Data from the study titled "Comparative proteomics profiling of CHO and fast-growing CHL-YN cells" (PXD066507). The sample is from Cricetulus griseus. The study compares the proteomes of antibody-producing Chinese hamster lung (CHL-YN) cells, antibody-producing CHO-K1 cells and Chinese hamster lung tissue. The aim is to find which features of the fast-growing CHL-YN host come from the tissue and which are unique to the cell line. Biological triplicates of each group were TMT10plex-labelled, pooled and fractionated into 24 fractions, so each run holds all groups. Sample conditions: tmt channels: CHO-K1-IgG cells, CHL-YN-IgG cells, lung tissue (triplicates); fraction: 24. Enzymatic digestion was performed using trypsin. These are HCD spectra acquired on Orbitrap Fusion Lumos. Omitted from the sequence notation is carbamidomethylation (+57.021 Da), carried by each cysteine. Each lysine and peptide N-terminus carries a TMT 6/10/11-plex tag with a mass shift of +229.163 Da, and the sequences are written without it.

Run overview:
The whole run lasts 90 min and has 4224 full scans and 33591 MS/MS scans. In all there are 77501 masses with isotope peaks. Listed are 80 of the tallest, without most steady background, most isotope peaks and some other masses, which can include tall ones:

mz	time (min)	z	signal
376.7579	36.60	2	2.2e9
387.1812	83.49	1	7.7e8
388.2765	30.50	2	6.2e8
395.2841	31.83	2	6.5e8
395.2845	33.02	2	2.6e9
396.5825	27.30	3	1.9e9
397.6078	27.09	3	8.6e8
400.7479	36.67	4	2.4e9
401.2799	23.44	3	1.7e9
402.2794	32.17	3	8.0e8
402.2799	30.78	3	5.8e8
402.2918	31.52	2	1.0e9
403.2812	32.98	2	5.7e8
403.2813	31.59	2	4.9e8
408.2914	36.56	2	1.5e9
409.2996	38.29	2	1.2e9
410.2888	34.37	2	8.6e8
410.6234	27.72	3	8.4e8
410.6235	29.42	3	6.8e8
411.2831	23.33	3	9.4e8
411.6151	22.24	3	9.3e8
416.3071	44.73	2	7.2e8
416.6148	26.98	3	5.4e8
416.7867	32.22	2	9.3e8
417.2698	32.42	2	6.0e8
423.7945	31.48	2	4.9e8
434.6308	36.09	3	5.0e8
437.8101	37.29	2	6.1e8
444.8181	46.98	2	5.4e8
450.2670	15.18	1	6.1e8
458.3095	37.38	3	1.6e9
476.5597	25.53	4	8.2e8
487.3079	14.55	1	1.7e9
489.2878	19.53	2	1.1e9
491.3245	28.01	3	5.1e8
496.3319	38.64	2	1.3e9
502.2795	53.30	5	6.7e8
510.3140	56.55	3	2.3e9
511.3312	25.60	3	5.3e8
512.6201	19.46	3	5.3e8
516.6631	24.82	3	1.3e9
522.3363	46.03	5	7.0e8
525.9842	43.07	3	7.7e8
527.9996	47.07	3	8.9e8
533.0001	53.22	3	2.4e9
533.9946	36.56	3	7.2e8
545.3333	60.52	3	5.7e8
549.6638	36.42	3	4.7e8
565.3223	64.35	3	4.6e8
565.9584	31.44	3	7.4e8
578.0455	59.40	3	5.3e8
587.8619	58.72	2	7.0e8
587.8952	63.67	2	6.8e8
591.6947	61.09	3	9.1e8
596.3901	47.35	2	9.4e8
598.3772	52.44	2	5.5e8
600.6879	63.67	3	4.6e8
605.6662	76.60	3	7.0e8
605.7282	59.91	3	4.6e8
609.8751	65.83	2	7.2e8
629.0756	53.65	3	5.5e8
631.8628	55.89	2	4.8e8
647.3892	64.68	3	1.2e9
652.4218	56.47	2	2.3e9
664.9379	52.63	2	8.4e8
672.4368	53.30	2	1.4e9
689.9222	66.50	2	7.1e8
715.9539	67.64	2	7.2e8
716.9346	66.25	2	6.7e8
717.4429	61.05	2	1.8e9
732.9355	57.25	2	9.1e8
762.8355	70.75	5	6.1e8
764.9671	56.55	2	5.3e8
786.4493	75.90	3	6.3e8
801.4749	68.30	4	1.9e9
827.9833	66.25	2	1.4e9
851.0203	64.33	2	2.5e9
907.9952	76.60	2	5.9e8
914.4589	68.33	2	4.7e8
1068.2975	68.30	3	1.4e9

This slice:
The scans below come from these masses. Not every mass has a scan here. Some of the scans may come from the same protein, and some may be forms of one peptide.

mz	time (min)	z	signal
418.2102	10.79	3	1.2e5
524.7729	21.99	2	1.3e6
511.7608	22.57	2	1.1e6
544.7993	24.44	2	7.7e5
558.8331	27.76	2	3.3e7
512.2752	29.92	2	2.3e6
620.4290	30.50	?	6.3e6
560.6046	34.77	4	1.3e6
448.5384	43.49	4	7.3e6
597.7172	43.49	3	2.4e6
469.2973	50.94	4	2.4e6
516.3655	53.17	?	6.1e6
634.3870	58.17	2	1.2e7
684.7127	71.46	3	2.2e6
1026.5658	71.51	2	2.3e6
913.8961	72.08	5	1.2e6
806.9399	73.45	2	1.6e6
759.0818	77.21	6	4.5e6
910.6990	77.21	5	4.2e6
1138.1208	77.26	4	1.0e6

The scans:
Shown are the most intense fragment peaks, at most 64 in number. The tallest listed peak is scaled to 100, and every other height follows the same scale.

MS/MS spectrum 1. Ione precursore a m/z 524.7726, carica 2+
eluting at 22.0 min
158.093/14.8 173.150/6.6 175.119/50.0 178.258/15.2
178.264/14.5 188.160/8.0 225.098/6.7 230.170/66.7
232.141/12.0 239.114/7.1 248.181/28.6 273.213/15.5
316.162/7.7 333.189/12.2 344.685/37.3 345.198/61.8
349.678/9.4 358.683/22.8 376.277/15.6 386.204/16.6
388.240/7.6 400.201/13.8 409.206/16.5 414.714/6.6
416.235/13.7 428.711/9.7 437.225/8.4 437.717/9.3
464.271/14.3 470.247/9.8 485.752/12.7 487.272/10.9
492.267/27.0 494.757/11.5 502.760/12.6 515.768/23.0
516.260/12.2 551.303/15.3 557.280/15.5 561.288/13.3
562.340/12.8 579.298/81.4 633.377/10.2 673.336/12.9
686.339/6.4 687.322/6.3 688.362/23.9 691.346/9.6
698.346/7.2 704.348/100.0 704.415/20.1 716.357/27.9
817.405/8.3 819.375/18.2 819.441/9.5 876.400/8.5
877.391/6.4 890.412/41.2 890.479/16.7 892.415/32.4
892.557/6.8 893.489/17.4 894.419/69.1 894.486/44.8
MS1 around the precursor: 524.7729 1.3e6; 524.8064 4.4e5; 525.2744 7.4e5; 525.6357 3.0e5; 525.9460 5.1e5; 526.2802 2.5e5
Best candidate: DFSHTGR
Probability: 0.99
Next best: none
Fragment ions: {"y_1-NH3": 158.093, "y_1": 175.119, "int SH": 225.098, "intact tag": 230.170, "y_2": 232.141, "int HT": 239.114, "y_3-NH3": 316.162, "y_3": 333.189, "b_1": 345.198, "b_4-H2O++": 349.678, "b_4++": 358.683, "b_5-H2O++": 400.201, "b_5++": 409.206, "b_6-H2O++": 428.711, "b_6++": 437.717, "a_2": 464.271, "y_4": 470.247, "b_2": 492.267, "precursor-H2O++": 515.768, "precursor-NH3++": 516.260, "a_3": 551.303, "y_5": 557.280, "b_3-H2O": 561.288, "b_3": 579.298, "y_6-H2O": 686.339, "y_6-NH3": 687.322, "a_4": 688.362, "b_4-H2O": 698.346, "y_6": 704.348, "b_4": 716.357, "b_5": 817.405}

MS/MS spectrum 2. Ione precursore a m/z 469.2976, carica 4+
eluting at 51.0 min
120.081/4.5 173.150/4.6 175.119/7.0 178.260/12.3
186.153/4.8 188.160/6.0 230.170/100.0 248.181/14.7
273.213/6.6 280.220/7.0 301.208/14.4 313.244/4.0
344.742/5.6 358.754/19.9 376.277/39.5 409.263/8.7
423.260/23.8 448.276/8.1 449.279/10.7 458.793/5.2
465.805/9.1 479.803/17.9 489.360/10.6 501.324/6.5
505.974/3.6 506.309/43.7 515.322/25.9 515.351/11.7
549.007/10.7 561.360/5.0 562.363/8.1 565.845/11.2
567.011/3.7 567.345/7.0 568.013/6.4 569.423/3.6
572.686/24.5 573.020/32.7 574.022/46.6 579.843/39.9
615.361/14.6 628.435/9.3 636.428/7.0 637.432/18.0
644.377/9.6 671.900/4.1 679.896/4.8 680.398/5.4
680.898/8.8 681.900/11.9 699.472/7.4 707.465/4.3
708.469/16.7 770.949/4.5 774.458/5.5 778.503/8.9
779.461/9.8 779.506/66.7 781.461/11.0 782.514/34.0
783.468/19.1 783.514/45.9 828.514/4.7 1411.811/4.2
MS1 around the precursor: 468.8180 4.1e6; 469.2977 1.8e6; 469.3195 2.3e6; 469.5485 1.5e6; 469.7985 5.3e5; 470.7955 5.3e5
Best candidate: KEELAEALRK
Probability: 0.99
Next best: none
Fragment ions: {"intact tag": 230.170, "y_4++": 358.754, "y_1": 376.277, "b_3++": 423.260, "y_6++": 458.793, "b_4++": 479.803, "b_5++": 515.322, "y_2-NH3": 515.351, "b_6++": 579.843, "b_7++": 615.361, "y_3-NH3": 628.435, "y_9++": 644.377, "b_8++": 671.900, "y_4-NH3": 699.472, "y_5-NH3": 828.514}

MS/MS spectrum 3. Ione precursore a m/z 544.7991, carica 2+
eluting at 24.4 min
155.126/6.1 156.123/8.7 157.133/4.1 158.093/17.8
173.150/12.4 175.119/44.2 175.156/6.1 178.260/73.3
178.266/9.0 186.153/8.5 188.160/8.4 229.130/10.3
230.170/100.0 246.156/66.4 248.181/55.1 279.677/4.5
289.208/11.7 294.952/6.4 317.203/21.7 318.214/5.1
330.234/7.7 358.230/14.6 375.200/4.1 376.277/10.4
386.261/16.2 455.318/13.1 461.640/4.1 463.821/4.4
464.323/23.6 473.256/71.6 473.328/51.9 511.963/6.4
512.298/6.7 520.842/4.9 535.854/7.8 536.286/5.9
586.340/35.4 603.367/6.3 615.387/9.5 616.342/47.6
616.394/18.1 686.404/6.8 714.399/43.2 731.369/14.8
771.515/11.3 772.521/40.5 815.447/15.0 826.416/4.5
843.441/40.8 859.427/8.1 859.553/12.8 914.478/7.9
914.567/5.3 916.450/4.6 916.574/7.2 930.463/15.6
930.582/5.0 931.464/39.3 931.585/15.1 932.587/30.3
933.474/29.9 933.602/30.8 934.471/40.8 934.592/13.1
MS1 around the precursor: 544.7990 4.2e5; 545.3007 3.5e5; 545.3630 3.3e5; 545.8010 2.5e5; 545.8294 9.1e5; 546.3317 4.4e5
Best candidate: QDLQEAR
Probability: 0.99
Next best: none
Fragment ions: {"y_1-NH3": 158.093, "y_1": 175.119, "y_2-NH3": 229.130, "intact tag": 230.170, "y_2": 246.156, "a_1": 330.234, "b_1": 358.230, "y_3": 375.200, "b_2": 473.256, "precursor-NH3++": 536.286, "b_3": 586.340, "y_5": 616.342, "a_4": 686.404, "b_4": 714.399, "y_6": 731.369, "a_5": 815.447, "b_5-NH3": 826.416, "b_5": 843.441, "b_6": 914.478}

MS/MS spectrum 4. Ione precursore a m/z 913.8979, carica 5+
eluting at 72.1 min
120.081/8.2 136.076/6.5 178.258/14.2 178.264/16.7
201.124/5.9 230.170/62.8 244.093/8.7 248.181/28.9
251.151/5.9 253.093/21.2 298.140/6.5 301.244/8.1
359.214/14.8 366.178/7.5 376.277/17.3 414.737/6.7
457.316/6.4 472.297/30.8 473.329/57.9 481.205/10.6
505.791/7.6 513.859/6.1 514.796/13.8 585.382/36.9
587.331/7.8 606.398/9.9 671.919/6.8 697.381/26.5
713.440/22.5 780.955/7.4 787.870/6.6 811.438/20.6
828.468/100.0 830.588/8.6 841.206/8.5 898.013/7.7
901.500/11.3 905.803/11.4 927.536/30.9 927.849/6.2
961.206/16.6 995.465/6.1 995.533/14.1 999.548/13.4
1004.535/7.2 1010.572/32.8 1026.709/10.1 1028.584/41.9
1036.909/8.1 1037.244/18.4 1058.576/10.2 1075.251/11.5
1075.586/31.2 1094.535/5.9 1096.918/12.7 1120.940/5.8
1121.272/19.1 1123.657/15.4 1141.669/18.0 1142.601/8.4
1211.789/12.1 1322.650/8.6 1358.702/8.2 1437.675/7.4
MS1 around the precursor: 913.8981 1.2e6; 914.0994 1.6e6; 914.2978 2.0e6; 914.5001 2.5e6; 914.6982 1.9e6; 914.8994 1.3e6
Best candidate: EIIQDVTLHDLDVANARPQGGQDILSM[Oxidation]MGQLMKPK
Probability: 0.30
Next best: EIIQDVTLHDLDVANARPQGGQDILSMM[Oxidation]GQLMKPK (0.30); EIIQDVTLHDLDVANARPQGGQDILSMMGQLM[Oxidation]KPK (0.25)
Too few site-determining ions to place the modification firmly.
Fragment ions for the first candidate: {"int VT": 201.124, "intact tag": 230.170, "int QD": 244.093, "int LH": 251.151, "int HD": 253.093, "b_1": 359.214, "int LHD": 366.178, "y_1": 376.277, "b_2": 472.297, "y_2": 473.329, "int HDLD": 481.205, "b_3": 585.382, "b_10++": 697.381, "b_4": 713.440, "b_12++": 811.438, "b_5": 828.468, "y_3": 830.588, "b_23+++": 905.803, "b_6": 927.536, "b_7-H2O": 1010.572, "b_7": 1028.584, "b_17-NH3++": 1058.576, "b_8-H2O": 1123.657, "b_8": 1141.669}

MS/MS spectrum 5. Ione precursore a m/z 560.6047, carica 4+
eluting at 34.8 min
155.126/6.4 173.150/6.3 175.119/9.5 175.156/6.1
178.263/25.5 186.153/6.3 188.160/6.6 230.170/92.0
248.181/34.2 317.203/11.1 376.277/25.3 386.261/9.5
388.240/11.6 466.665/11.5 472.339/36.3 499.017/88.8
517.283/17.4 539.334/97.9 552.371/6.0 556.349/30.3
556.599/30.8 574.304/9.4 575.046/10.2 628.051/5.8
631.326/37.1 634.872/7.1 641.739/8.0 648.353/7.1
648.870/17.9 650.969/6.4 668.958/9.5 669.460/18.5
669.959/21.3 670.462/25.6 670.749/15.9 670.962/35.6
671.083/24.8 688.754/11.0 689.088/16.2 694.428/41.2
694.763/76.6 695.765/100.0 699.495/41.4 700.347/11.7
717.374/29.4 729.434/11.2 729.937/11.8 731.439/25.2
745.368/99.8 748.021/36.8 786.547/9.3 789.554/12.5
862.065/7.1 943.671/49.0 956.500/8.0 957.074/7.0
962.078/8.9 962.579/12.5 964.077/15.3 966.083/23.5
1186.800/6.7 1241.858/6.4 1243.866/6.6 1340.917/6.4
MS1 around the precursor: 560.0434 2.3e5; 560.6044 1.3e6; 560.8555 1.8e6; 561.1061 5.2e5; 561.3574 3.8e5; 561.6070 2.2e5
Best candidate: SAEGGNPPKPLKK
Probability: 0.99
Next best: none
Fragment ions: {"intact tag": 230.170, "b_1": 317.203, "y_1": 376.277, "b_2": 388.240, "y_6+++": 466.665, "y_4++": 472.339, "y_7+++": 499.017, "b_3": 517.283, "int PPK": 552.371, "precursor-NH3++++": 556.349, "precursor-NH3++++ isotope": 556.599, "b_4": 574.304, "y_10+++": 575.046, "b_5": 631.326, "y_12+++": 641.739, "b_9++": 648.870, "y_5++": 650.969, "y_6++": 699.495, "a_6": 717.374, "b_6": 745.368, "y_7++": 748.021, "y_10++": 862.065, "y_4": 943.671}

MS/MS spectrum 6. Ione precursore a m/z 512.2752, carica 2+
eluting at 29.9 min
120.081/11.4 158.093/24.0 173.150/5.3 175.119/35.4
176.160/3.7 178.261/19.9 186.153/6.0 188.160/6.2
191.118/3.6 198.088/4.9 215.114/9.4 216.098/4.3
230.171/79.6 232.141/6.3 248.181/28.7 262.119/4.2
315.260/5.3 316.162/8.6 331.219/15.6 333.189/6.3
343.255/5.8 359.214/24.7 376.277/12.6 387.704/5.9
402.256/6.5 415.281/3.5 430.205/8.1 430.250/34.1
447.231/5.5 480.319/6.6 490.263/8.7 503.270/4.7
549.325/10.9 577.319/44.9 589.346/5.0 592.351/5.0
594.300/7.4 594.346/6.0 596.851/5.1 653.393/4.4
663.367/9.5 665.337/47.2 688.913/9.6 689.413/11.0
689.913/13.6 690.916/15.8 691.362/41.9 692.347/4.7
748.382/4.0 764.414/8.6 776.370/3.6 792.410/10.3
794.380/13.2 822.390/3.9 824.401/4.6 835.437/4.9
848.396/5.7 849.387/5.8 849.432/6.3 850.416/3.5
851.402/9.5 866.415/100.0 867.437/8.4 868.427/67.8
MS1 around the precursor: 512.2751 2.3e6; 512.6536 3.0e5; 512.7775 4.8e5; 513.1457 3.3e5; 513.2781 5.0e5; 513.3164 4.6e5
Best candidate: EAFNTGR
Probability: 0.99
Next best: none
Fragment ions: {"immonium F": 120.081, "y_1-NH3": 158.093, "y_1": 175.119, "int NT-H2O": 198.088, "y_2-NH3": 215.114, "int NT": 216.098, "intact tag": 230.171, "y_2": 232.141, "int FN": 262.119, "y_3-NH3": 316.162, "a_1": 331.219, "y_3": 333.189, "b_1": 359.214, "a_2": 402.256, "y_4-NH3": 430.205, "b_2": 430.250, "y_4": 447.231, "precursor-H2O++": 503.270, "a_3": 549.325, "b_3": 577.319, "y_5": 594.300, "a_4": 663.367, "y_6": 665.337, "b_4": 691.362, "a_5": 764.414, "b_5": 792.410, "b_6": 849.432}

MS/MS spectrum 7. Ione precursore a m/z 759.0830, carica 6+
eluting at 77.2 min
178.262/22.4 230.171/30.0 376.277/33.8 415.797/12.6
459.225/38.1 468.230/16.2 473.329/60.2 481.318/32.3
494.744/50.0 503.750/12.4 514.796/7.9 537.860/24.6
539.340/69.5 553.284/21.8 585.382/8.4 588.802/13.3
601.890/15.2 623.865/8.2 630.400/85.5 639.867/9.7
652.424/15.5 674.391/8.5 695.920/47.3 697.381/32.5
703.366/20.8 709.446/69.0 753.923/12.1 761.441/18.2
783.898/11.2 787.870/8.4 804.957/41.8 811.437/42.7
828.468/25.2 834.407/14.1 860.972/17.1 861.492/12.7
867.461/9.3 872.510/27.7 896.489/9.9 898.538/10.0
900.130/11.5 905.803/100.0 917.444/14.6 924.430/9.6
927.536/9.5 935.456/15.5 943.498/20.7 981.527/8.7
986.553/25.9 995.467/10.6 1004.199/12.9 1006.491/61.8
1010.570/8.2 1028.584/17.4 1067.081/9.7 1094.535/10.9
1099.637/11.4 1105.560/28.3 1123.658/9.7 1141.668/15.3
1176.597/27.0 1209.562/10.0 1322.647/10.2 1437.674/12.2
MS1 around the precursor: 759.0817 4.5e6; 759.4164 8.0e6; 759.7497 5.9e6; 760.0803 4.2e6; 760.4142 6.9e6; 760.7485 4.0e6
Best candidate: EIIQDVTLHDLDVANARPQGGQDILSMMGQLMKPK
Probability: 0.99
Next best: none
Fragment ions: {"intact tag": 230.171, "y_1": 376.277, "y_3++": 415.797, "y_2": 473.329, "y_4++": 481.318, "y_5++": 537.860, "b_3": 585.382, "y_6++": 601.890, "y_7++": 630.400, "b_9++": 639.867, "y_8++": 695.920, "b_10++": 697.381, "b_11++": 753.923, "y_9++": 761.441, "y_10++": 804.957, "b_12++": 811.437, "b_5": 828.468, "b_13++": 860.972, "y_11++": 861.492, "b_22+++": 867.461, "b_14++": 896.489, "b_23+++": 905.803, "b_6": 927.536, "b_24+++": 943.498, "b_7-H2O": 1010.570, "b_7": 1028.584, "b_17++": 1067.081, "b_8-H2O": 1123.658, "b_8": 1141.668}

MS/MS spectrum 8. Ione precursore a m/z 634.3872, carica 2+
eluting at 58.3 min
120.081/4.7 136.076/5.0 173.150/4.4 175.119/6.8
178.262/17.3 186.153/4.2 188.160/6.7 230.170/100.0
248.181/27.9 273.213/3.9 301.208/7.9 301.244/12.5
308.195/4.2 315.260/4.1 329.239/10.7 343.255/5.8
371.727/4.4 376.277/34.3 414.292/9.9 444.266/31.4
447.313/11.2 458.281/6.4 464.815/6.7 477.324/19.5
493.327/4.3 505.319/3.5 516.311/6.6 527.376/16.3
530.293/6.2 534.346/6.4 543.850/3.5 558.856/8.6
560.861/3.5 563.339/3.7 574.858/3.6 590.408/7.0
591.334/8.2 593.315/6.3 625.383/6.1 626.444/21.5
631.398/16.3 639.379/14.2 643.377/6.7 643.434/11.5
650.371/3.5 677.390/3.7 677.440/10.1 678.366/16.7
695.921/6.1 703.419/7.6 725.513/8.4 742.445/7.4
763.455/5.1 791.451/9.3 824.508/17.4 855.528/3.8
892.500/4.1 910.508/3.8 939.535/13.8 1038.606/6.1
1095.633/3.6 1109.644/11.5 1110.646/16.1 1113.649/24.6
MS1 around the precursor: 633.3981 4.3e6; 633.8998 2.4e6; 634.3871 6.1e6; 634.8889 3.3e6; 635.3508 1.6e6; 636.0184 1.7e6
Best candidate: VDFSITK
Probability: 0.99
Next best: none
Fragment ions: {"immonium F": 120.081, "intact tag": 230.170, "a_1": 301.244, "b_1": 329.239, "y_1": 376.277, "b_2": 444.266, "y_2": 477.324, "a_3": 563.339, "y_3": 590.408, "b_3": 591.334, "precursor-H2O++": 625.383, "a_4": 650.371, "y_4": 677.440, "b_4": 678.366, "a_5": 763.455, "b_5": 791.451, "y_5": 824.508, "b_6": 892.500, "y_6": 939.535}

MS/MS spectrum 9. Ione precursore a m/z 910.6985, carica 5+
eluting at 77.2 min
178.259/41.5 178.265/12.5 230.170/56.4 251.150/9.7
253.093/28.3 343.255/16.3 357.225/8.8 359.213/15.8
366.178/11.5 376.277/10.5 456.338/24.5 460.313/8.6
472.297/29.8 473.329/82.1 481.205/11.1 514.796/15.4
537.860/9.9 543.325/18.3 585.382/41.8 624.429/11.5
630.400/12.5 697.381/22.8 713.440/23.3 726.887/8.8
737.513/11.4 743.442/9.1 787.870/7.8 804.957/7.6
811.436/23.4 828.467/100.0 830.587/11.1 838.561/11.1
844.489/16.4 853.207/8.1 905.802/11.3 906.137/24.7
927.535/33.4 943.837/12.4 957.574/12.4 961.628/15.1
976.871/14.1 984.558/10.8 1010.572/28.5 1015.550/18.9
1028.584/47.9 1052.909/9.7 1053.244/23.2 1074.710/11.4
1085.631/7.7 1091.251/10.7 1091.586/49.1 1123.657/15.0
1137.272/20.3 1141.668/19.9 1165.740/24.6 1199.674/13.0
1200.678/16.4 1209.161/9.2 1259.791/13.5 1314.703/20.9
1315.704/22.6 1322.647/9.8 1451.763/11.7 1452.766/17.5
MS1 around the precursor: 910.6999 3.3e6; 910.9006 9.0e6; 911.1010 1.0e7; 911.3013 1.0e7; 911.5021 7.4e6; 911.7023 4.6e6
Same neutral mass as scan 7, in a different charge state and at about the same time. Recurring here: that scan's b_10++, b_12++, b_23+++, y_1, y_2, y_5++, y_7++ and y_10++.
Best candidate: EIIQDVTLHDLDVANARPQGGQDILSMMGQLMKPK
Probability: 0.99
Next best: none
Fragment ions: {"intact tag": 230.170, "int LH": 251.150, "int HD": 253.093, "b_1": 359.213, "int LHD": 366.178, "y_1": 376.277, "b_2": 472.297, "y_2": 473.329, "int HDLD": 481.205, "y_5++": 537.860, "b_3": 585.382, "y_7++": 630.400, "b_10++": 697.381, "b_4": 713.440, "y_10++": 804.957, "b_12++": 811.436, "b_5": 828.467, "y_3": 830.587, "b_23+++": 905.802, "b_23+++ isotope": 906.137, "b_6": 927.535, "y_4": 961.628, "y_23+++": 976.871, "b_7-H2O": 1010.572, "b_7": 1028.584, "y_25+++": 1052.909, "y_25+++ isotope": 1053.244, "y_5": 1074.710, "y_26+++": 1091.251, "b_8-H2O": 1123.657, "b_8": 1141.668, "y_18++": 1209.161, "y_7": 1259.791}

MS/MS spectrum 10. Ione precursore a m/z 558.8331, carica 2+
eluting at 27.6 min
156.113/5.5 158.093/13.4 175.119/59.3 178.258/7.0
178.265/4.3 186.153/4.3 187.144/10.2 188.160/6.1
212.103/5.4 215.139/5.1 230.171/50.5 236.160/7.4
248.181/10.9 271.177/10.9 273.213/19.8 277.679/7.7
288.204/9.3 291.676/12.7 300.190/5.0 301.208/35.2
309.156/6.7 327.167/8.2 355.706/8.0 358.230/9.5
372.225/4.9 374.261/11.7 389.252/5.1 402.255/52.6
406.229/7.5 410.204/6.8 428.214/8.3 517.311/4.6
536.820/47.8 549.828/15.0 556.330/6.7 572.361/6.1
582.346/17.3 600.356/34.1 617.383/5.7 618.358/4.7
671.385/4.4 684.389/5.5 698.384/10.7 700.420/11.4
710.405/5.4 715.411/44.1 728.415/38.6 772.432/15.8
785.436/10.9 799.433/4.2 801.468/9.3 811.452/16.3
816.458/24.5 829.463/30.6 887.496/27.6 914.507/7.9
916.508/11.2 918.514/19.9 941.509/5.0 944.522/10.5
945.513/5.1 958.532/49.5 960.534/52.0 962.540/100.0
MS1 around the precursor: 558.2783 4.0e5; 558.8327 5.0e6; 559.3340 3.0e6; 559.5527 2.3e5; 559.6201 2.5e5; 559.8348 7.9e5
Best candidate: ATPTQTLR
Probability: 0.99
Next best: none
Fragment ions: {"y_1-NH3": 158.093, "y_1": 175.119, "int TL-CO": 187.144, "int TL": 215.139, "intact tag": 230.171, "y_2-NH3": 271.177, "a_1": 273.213, "y_2": 288.204, "b_1": 301.208, "int PTQ-H2O": 309.156, "int PTQ": 327.167, "y_3-NH3": 372.225, "a_2": 374.261, "y_3": 389.252, "b_2": 402.255, "int TPTQ": 428.214, "y_4": 517.311, "precursor-H2O++": 549.828, "a_4": 572.361, "b_4-H2O": 582.346, "b_4": 600.356, "y_5": 618.358, "y_6-NH3": 698.384, "a_5": 700.420, "b_5-H2O": 710.405, "y_6": 715.411, "b_5": 728.415, "y_7-NH3": 799.433, "a_6": 801.468, "b_6-H2O": 811.452, "y_7": 816.458, "b_6": 829.463}

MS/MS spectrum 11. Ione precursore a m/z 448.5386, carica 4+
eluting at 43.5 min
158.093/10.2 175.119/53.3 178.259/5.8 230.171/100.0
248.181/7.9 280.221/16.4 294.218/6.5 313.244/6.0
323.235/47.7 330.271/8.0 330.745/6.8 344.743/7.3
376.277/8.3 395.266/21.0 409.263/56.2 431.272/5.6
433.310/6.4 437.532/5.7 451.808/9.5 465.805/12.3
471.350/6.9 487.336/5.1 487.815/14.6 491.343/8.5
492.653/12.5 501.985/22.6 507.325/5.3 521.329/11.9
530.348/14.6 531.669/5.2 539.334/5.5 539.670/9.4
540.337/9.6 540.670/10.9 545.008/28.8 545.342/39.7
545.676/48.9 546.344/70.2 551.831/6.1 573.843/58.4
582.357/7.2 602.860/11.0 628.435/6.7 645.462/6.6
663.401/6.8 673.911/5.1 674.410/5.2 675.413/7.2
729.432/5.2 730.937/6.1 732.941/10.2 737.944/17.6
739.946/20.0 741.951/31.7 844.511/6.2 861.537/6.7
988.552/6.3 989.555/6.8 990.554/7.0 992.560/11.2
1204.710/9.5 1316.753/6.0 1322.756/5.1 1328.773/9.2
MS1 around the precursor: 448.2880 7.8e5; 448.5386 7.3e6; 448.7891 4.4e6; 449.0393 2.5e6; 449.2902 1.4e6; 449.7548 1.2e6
Best candidate: KTEITDKLR
Probability: 0.99
Next best: none
Fragment ions: {"y_1-NH3": 158.093, "y_1": 175.119, "intact tag": 230.171, "b_1++": 294.218, "y_3++": 323.235, "b_2++": 344.743, "b_3++": 409.263, "y_5++": 431.272, "b_4++": 465.805, "y_6++": 487.815, "b_7+++": 501.985, "b_5-H2O++": 507.325, "b_6++": 573.843, "y_8++": 602.860, "y_3-NH3": 628.435, "y_3": 645.462, "y_5-NH3": 844.511, "y_5": 861.537, "y_8": 1204.710}

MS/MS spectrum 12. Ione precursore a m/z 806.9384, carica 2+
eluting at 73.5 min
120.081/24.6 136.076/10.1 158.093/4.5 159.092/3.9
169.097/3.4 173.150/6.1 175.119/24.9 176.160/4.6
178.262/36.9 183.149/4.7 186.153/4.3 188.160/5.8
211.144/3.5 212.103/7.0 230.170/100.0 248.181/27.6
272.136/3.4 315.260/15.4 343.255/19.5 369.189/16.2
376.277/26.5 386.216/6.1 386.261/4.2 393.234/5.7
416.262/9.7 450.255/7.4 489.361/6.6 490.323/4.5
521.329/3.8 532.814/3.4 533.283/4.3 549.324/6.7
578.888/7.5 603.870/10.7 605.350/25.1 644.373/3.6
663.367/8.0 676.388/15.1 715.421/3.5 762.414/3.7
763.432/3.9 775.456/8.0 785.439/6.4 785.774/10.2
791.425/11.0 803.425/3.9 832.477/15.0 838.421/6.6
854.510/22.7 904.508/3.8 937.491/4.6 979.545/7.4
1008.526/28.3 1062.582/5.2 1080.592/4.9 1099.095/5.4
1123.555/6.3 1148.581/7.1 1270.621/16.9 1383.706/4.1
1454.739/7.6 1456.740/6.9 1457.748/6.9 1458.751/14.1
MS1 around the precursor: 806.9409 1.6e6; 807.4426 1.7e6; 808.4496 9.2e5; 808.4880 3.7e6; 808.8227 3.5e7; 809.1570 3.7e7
Best candidate: IFDAVGFTFPNR
Probability: 0.99
Next best: none
Fragment ions: {"immonium F": 120.081, "y_1-NH3": 158.093, "y_1": 175.119, "intact tag": 230.170, "y_2-NH3": 272.136, "a_1": 315.260, "b_1": 343.255, "y_3-NH3": 369.189, "y_3": 386.216, "b_2": 490.323, "y_4": 533.283, "b_3": 605.350, "b_4": 676.388, "b_5": 775.456, "b_6": 832.477, "y_7": 838.421, "y_8": 937.491, "b_7": 979.545, "y_9": 1008.526, "b_8-H2O": 1062.582, "b_8": 1080.592, "y_10": 1123.555, "y_11": 1270.621}

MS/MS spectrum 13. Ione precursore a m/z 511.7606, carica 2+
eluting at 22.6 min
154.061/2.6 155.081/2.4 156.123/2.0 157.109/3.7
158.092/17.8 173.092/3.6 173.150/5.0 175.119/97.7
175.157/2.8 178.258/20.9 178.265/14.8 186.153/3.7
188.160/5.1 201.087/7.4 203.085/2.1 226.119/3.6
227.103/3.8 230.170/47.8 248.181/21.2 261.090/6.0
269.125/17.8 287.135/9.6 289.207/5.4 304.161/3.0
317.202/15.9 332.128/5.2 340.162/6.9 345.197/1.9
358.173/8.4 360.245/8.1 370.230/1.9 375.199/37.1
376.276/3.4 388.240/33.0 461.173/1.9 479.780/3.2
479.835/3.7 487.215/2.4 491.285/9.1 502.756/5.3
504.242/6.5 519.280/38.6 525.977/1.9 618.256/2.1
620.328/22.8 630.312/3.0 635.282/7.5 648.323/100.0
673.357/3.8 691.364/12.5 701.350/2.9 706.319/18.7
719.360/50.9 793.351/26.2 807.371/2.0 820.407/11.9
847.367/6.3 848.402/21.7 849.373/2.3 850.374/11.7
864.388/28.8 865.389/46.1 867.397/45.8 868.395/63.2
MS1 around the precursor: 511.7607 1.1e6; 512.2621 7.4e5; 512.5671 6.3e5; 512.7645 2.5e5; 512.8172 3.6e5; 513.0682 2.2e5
Best candidate: SAMEAER
Probability: 0.99
Next best: none
Fragment ions: {"y_1-H2O": 157.109, "y_1-NH3": 158.092, "int EA-CO": 173.092, "y_1": 175.119, "int EA": 201.087, "int AM": 203.085, "intact tag": 230.170, "int ME": 261.090, "y_2-NH3": 287.135, "a_1": 289.207, "y_2": 304.161, "b_1": 317.202, "int AME": 332.128, "y_3-NH3": 358.173, "a_2": 360.245, "b_2-H2O": 370.230, "y_3": 375.199, "b_2": 388.240, "int MEAE": 461.173, "y_4-NH3": 487.215, "a_3": 491.285, "precursor-H2O++": 502.756, "y_4": 504.242, "b_3": 519.280, "y_5-NH3": 618.256, "a_4": 620.328, "b_4-H2O": 630.312, "y_5": 635.282, "b_4": 648.323, "a_5": 691.364, "b_5-H2O": 701.350, "y_6": 706.319, "b_5": 719.360, "a_6": 820.407, "b_6": 848.402}

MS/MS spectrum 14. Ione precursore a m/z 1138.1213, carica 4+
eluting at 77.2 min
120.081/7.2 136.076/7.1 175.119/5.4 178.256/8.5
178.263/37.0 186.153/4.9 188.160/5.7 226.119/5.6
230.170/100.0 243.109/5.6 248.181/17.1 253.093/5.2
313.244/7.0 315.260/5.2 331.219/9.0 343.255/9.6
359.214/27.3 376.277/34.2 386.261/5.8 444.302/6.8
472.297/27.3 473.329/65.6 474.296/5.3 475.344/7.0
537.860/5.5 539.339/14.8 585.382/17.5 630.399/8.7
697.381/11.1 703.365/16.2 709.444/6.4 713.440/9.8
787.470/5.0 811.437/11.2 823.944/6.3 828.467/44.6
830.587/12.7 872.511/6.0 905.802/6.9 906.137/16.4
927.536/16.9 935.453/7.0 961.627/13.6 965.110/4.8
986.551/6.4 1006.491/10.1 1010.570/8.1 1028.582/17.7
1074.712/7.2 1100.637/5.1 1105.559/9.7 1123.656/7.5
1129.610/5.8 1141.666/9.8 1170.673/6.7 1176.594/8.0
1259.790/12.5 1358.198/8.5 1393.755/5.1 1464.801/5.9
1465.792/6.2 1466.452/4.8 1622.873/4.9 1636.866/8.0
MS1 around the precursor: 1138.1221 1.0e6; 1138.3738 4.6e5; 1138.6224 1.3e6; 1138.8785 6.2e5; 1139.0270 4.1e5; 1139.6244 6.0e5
Same neutral mass as scan 9, in a different charge state and at about the same time. Recurring here: scan 9's y_1, y_2, y_3, y_4, y_5, y_5++, y_7 and y_7++.
Best candidate: EIIQDVTLHDLDVANARPQGGQDILSMMGQLMKPK
Probability: 0.99
Next best: none
Fragment ions: {"int PQ": 226.119, "intact tag": 230.170, "int QGG": 243.109, "int HD": 253.093, "a_1": 331.219, "b_1": 359.214, "y_1": 376.277, "a_2": 444.302, "b_2": 472.297, "y_2": 473.329, "y_5++": 537.860, "b_3": 585.382, "y_7++": 630.399, "b_10++": 697.381, "b_4": 713.440, "b_12++": 811.437, "b_5": 828.467, "y_3": 830.587, "b_23+++": 905.802, "b_23+++ isotope": 906.137, "b_6": 927.536, "y_4": 961.627, "b_7-H2O": 1010.570, "b_7": 1028.582, "y_5": 1074.712, "b_8-H2O": 1123.656, "b_8": 1141.666, "y_7": 1259.790, "b_23++": 1358.198, "b_10": 1393.755, "y_23++": 1464.801}

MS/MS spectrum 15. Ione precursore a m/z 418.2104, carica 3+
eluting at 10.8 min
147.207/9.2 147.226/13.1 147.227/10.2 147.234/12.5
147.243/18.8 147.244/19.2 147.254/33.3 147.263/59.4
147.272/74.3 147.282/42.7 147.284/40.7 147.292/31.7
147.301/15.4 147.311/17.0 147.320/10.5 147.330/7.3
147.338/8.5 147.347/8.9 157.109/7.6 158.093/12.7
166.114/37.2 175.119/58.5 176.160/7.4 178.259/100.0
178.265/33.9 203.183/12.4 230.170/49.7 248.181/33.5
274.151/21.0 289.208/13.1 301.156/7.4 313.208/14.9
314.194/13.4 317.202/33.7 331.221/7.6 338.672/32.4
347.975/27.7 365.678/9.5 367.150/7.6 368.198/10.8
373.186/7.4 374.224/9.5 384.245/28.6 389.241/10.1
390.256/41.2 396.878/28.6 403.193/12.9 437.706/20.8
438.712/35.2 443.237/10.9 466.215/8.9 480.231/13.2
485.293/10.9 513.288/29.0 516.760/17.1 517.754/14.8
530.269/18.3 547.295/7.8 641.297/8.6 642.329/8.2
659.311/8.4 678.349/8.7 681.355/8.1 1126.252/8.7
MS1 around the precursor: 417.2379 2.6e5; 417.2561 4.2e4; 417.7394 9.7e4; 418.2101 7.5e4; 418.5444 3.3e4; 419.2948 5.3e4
Best candidate: M[Oxidation]AEESERR
Probability: 0.99
Next best: none
Fragment ions: {"y_1-H2O": 157.109, "y_1-NH3": 158.093, "y_2++": 166.114, "y_1": 175.119, "intact tag": 230.170, "y_4++": 274.151, "y_2-H2O": 313.208, "y_2-NH3": 314.194, "y_2": 331.221, "y_5++": 338.672, "int SER": 373.186, "b_2-CH4SO": 384.245, "precursor-CH4SO+++": 396.878, "y_6++": 403.193, "y_7++": 438.712, "y_3-NH3": 443.237, "b_3-CH4SO": 513.288, "y_4-NH3": 530.269, "y_4": 547.295, "b_4-CH4SO": 642.329, "y_5-NH3": 659.311}

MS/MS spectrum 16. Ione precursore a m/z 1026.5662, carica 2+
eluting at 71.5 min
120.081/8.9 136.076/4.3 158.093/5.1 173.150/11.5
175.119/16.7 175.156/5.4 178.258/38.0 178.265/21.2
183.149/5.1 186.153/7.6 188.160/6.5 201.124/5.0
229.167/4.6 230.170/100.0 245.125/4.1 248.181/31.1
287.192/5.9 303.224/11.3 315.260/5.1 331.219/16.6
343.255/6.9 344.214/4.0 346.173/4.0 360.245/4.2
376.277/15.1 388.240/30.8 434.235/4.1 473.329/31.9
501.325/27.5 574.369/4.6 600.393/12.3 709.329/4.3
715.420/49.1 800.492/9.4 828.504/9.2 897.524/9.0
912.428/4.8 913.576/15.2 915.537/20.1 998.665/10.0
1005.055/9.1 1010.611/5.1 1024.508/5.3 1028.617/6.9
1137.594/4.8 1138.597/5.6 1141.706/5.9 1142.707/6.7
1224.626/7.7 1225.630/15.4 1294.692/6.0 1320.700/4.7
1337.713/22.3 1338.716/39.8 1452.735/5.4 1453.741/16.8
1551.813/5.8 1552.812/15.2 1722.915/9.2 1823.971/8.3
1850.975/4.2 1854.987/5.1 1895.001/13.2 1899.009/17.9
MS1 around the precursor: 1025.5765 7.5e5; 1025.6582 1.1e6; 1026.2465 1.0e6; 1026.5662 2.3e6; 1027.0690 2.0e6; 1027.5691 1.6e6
Best candidate: TGIVDISILTTGMSATSR
Probability: 0.99
Next best: none
Fragment ions: {"y_1-NH3": 158.093, "y_1": 175.119, "intact tag": 230.170, "y_2-NH3": 245.125, "a_1": 303.224, "b_1": 331.219, "y_3-NH3": 346.173, "a_2": 360.245, "b_2": 388.240, "y_4": 434.235, "a_3": 473.329, "b_3": 501.325, "b_4": 600.393, "y_7": 709.329, "b_5": 715.420, "b_6": 828.504, "b_7-H2O": 897.524, "b_7": 915.537, "b_8-H2O": 1010.611, "y_10": 1024.508, "b_8": 1028.617, "y_11": 1137.594, "y_11 isotope": 1138.597, "b_9": 1141.706, "b_9 isotope": 1142.707, "y_12": 1224.626, "y_13": 1337.713, "y_14": 1452.735, "y_15": 1551.813}

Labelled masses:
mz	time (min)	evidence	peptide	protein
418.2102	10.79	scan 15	M[Oxidation]AEESERR	Nf2
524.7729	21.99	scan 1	DFSHTGR	Mcm4
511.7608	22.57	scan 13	SAMEAER	Rpn1
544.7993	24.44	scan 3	QDLQEAR	Nf2
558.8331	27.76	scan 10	ATPTQTLR	Mcm4
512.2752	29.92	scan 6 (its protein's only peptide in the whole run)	EAFNTGR	Aldehyde dehydrogenase (A0A3L7HYW0) (rests on one peptide)
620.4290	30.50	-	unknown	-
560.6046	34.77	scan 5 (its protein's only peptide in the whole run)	SAEGGNPPKPLKK	Rb1 (rests on one peptide)
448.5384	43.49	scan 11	KTEITDKLR	Ruvbl1
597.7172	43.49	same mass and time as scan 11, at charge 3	KTEITDKLR	Ruvbl1
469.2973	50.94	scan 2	KEELAEALRK	Mcm4
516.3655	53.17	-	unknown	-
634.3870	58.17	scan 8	VDFSITK	Tra2b
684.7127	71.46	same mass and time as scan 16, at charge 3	TGIVDISILTTGMSATSR	Mcm4
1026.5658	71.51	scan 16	TGIVDISILTTGMSATSR	Mcm4
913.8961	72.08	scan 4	EIIQDVTLHDLDVANARPQGGQDILSM[Oxidation]MGQLMKPK (site uncertain)	Ruvbl1
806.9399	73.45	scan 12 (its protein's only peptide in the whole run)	IFDAVGFTFPNR	Ncdn (rests on one peptide)
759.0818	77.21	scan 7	EIIQDVTLHDLDVANARPQGGQDILSMMGQLMKPK	Ruvbl1
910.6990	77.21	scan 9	EIIQDVTLHDLDVANARPQGGQDILSMMGQLMKPK	Ruvbl1
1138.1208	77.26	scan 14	EIIQDVTLHDLDVANARPQGGQDILSMMGQLMKPK	Ruvbl1

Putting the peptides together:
- Scans 1, 2, 10 and 16: 4 peptides of DNA replication licensing factor MCM4 (Mcm4, G3I2I1). These scans cover residues 18-25, 490-496, 777-794 and 797-806 of its 862 residues.
- Scans 3 and 15: 2 peptides of Merlin (Nf2, A0A9J7EV75). These scans cover residues 440-447 and 456-462 of its 616 residues.
- Scans 4, 7, 9, 11 and 14: 2 peptides of RuvB-like helicase (Ruvbl1, G3HIC5). These scans cover residues 233-276 of its 456 residues.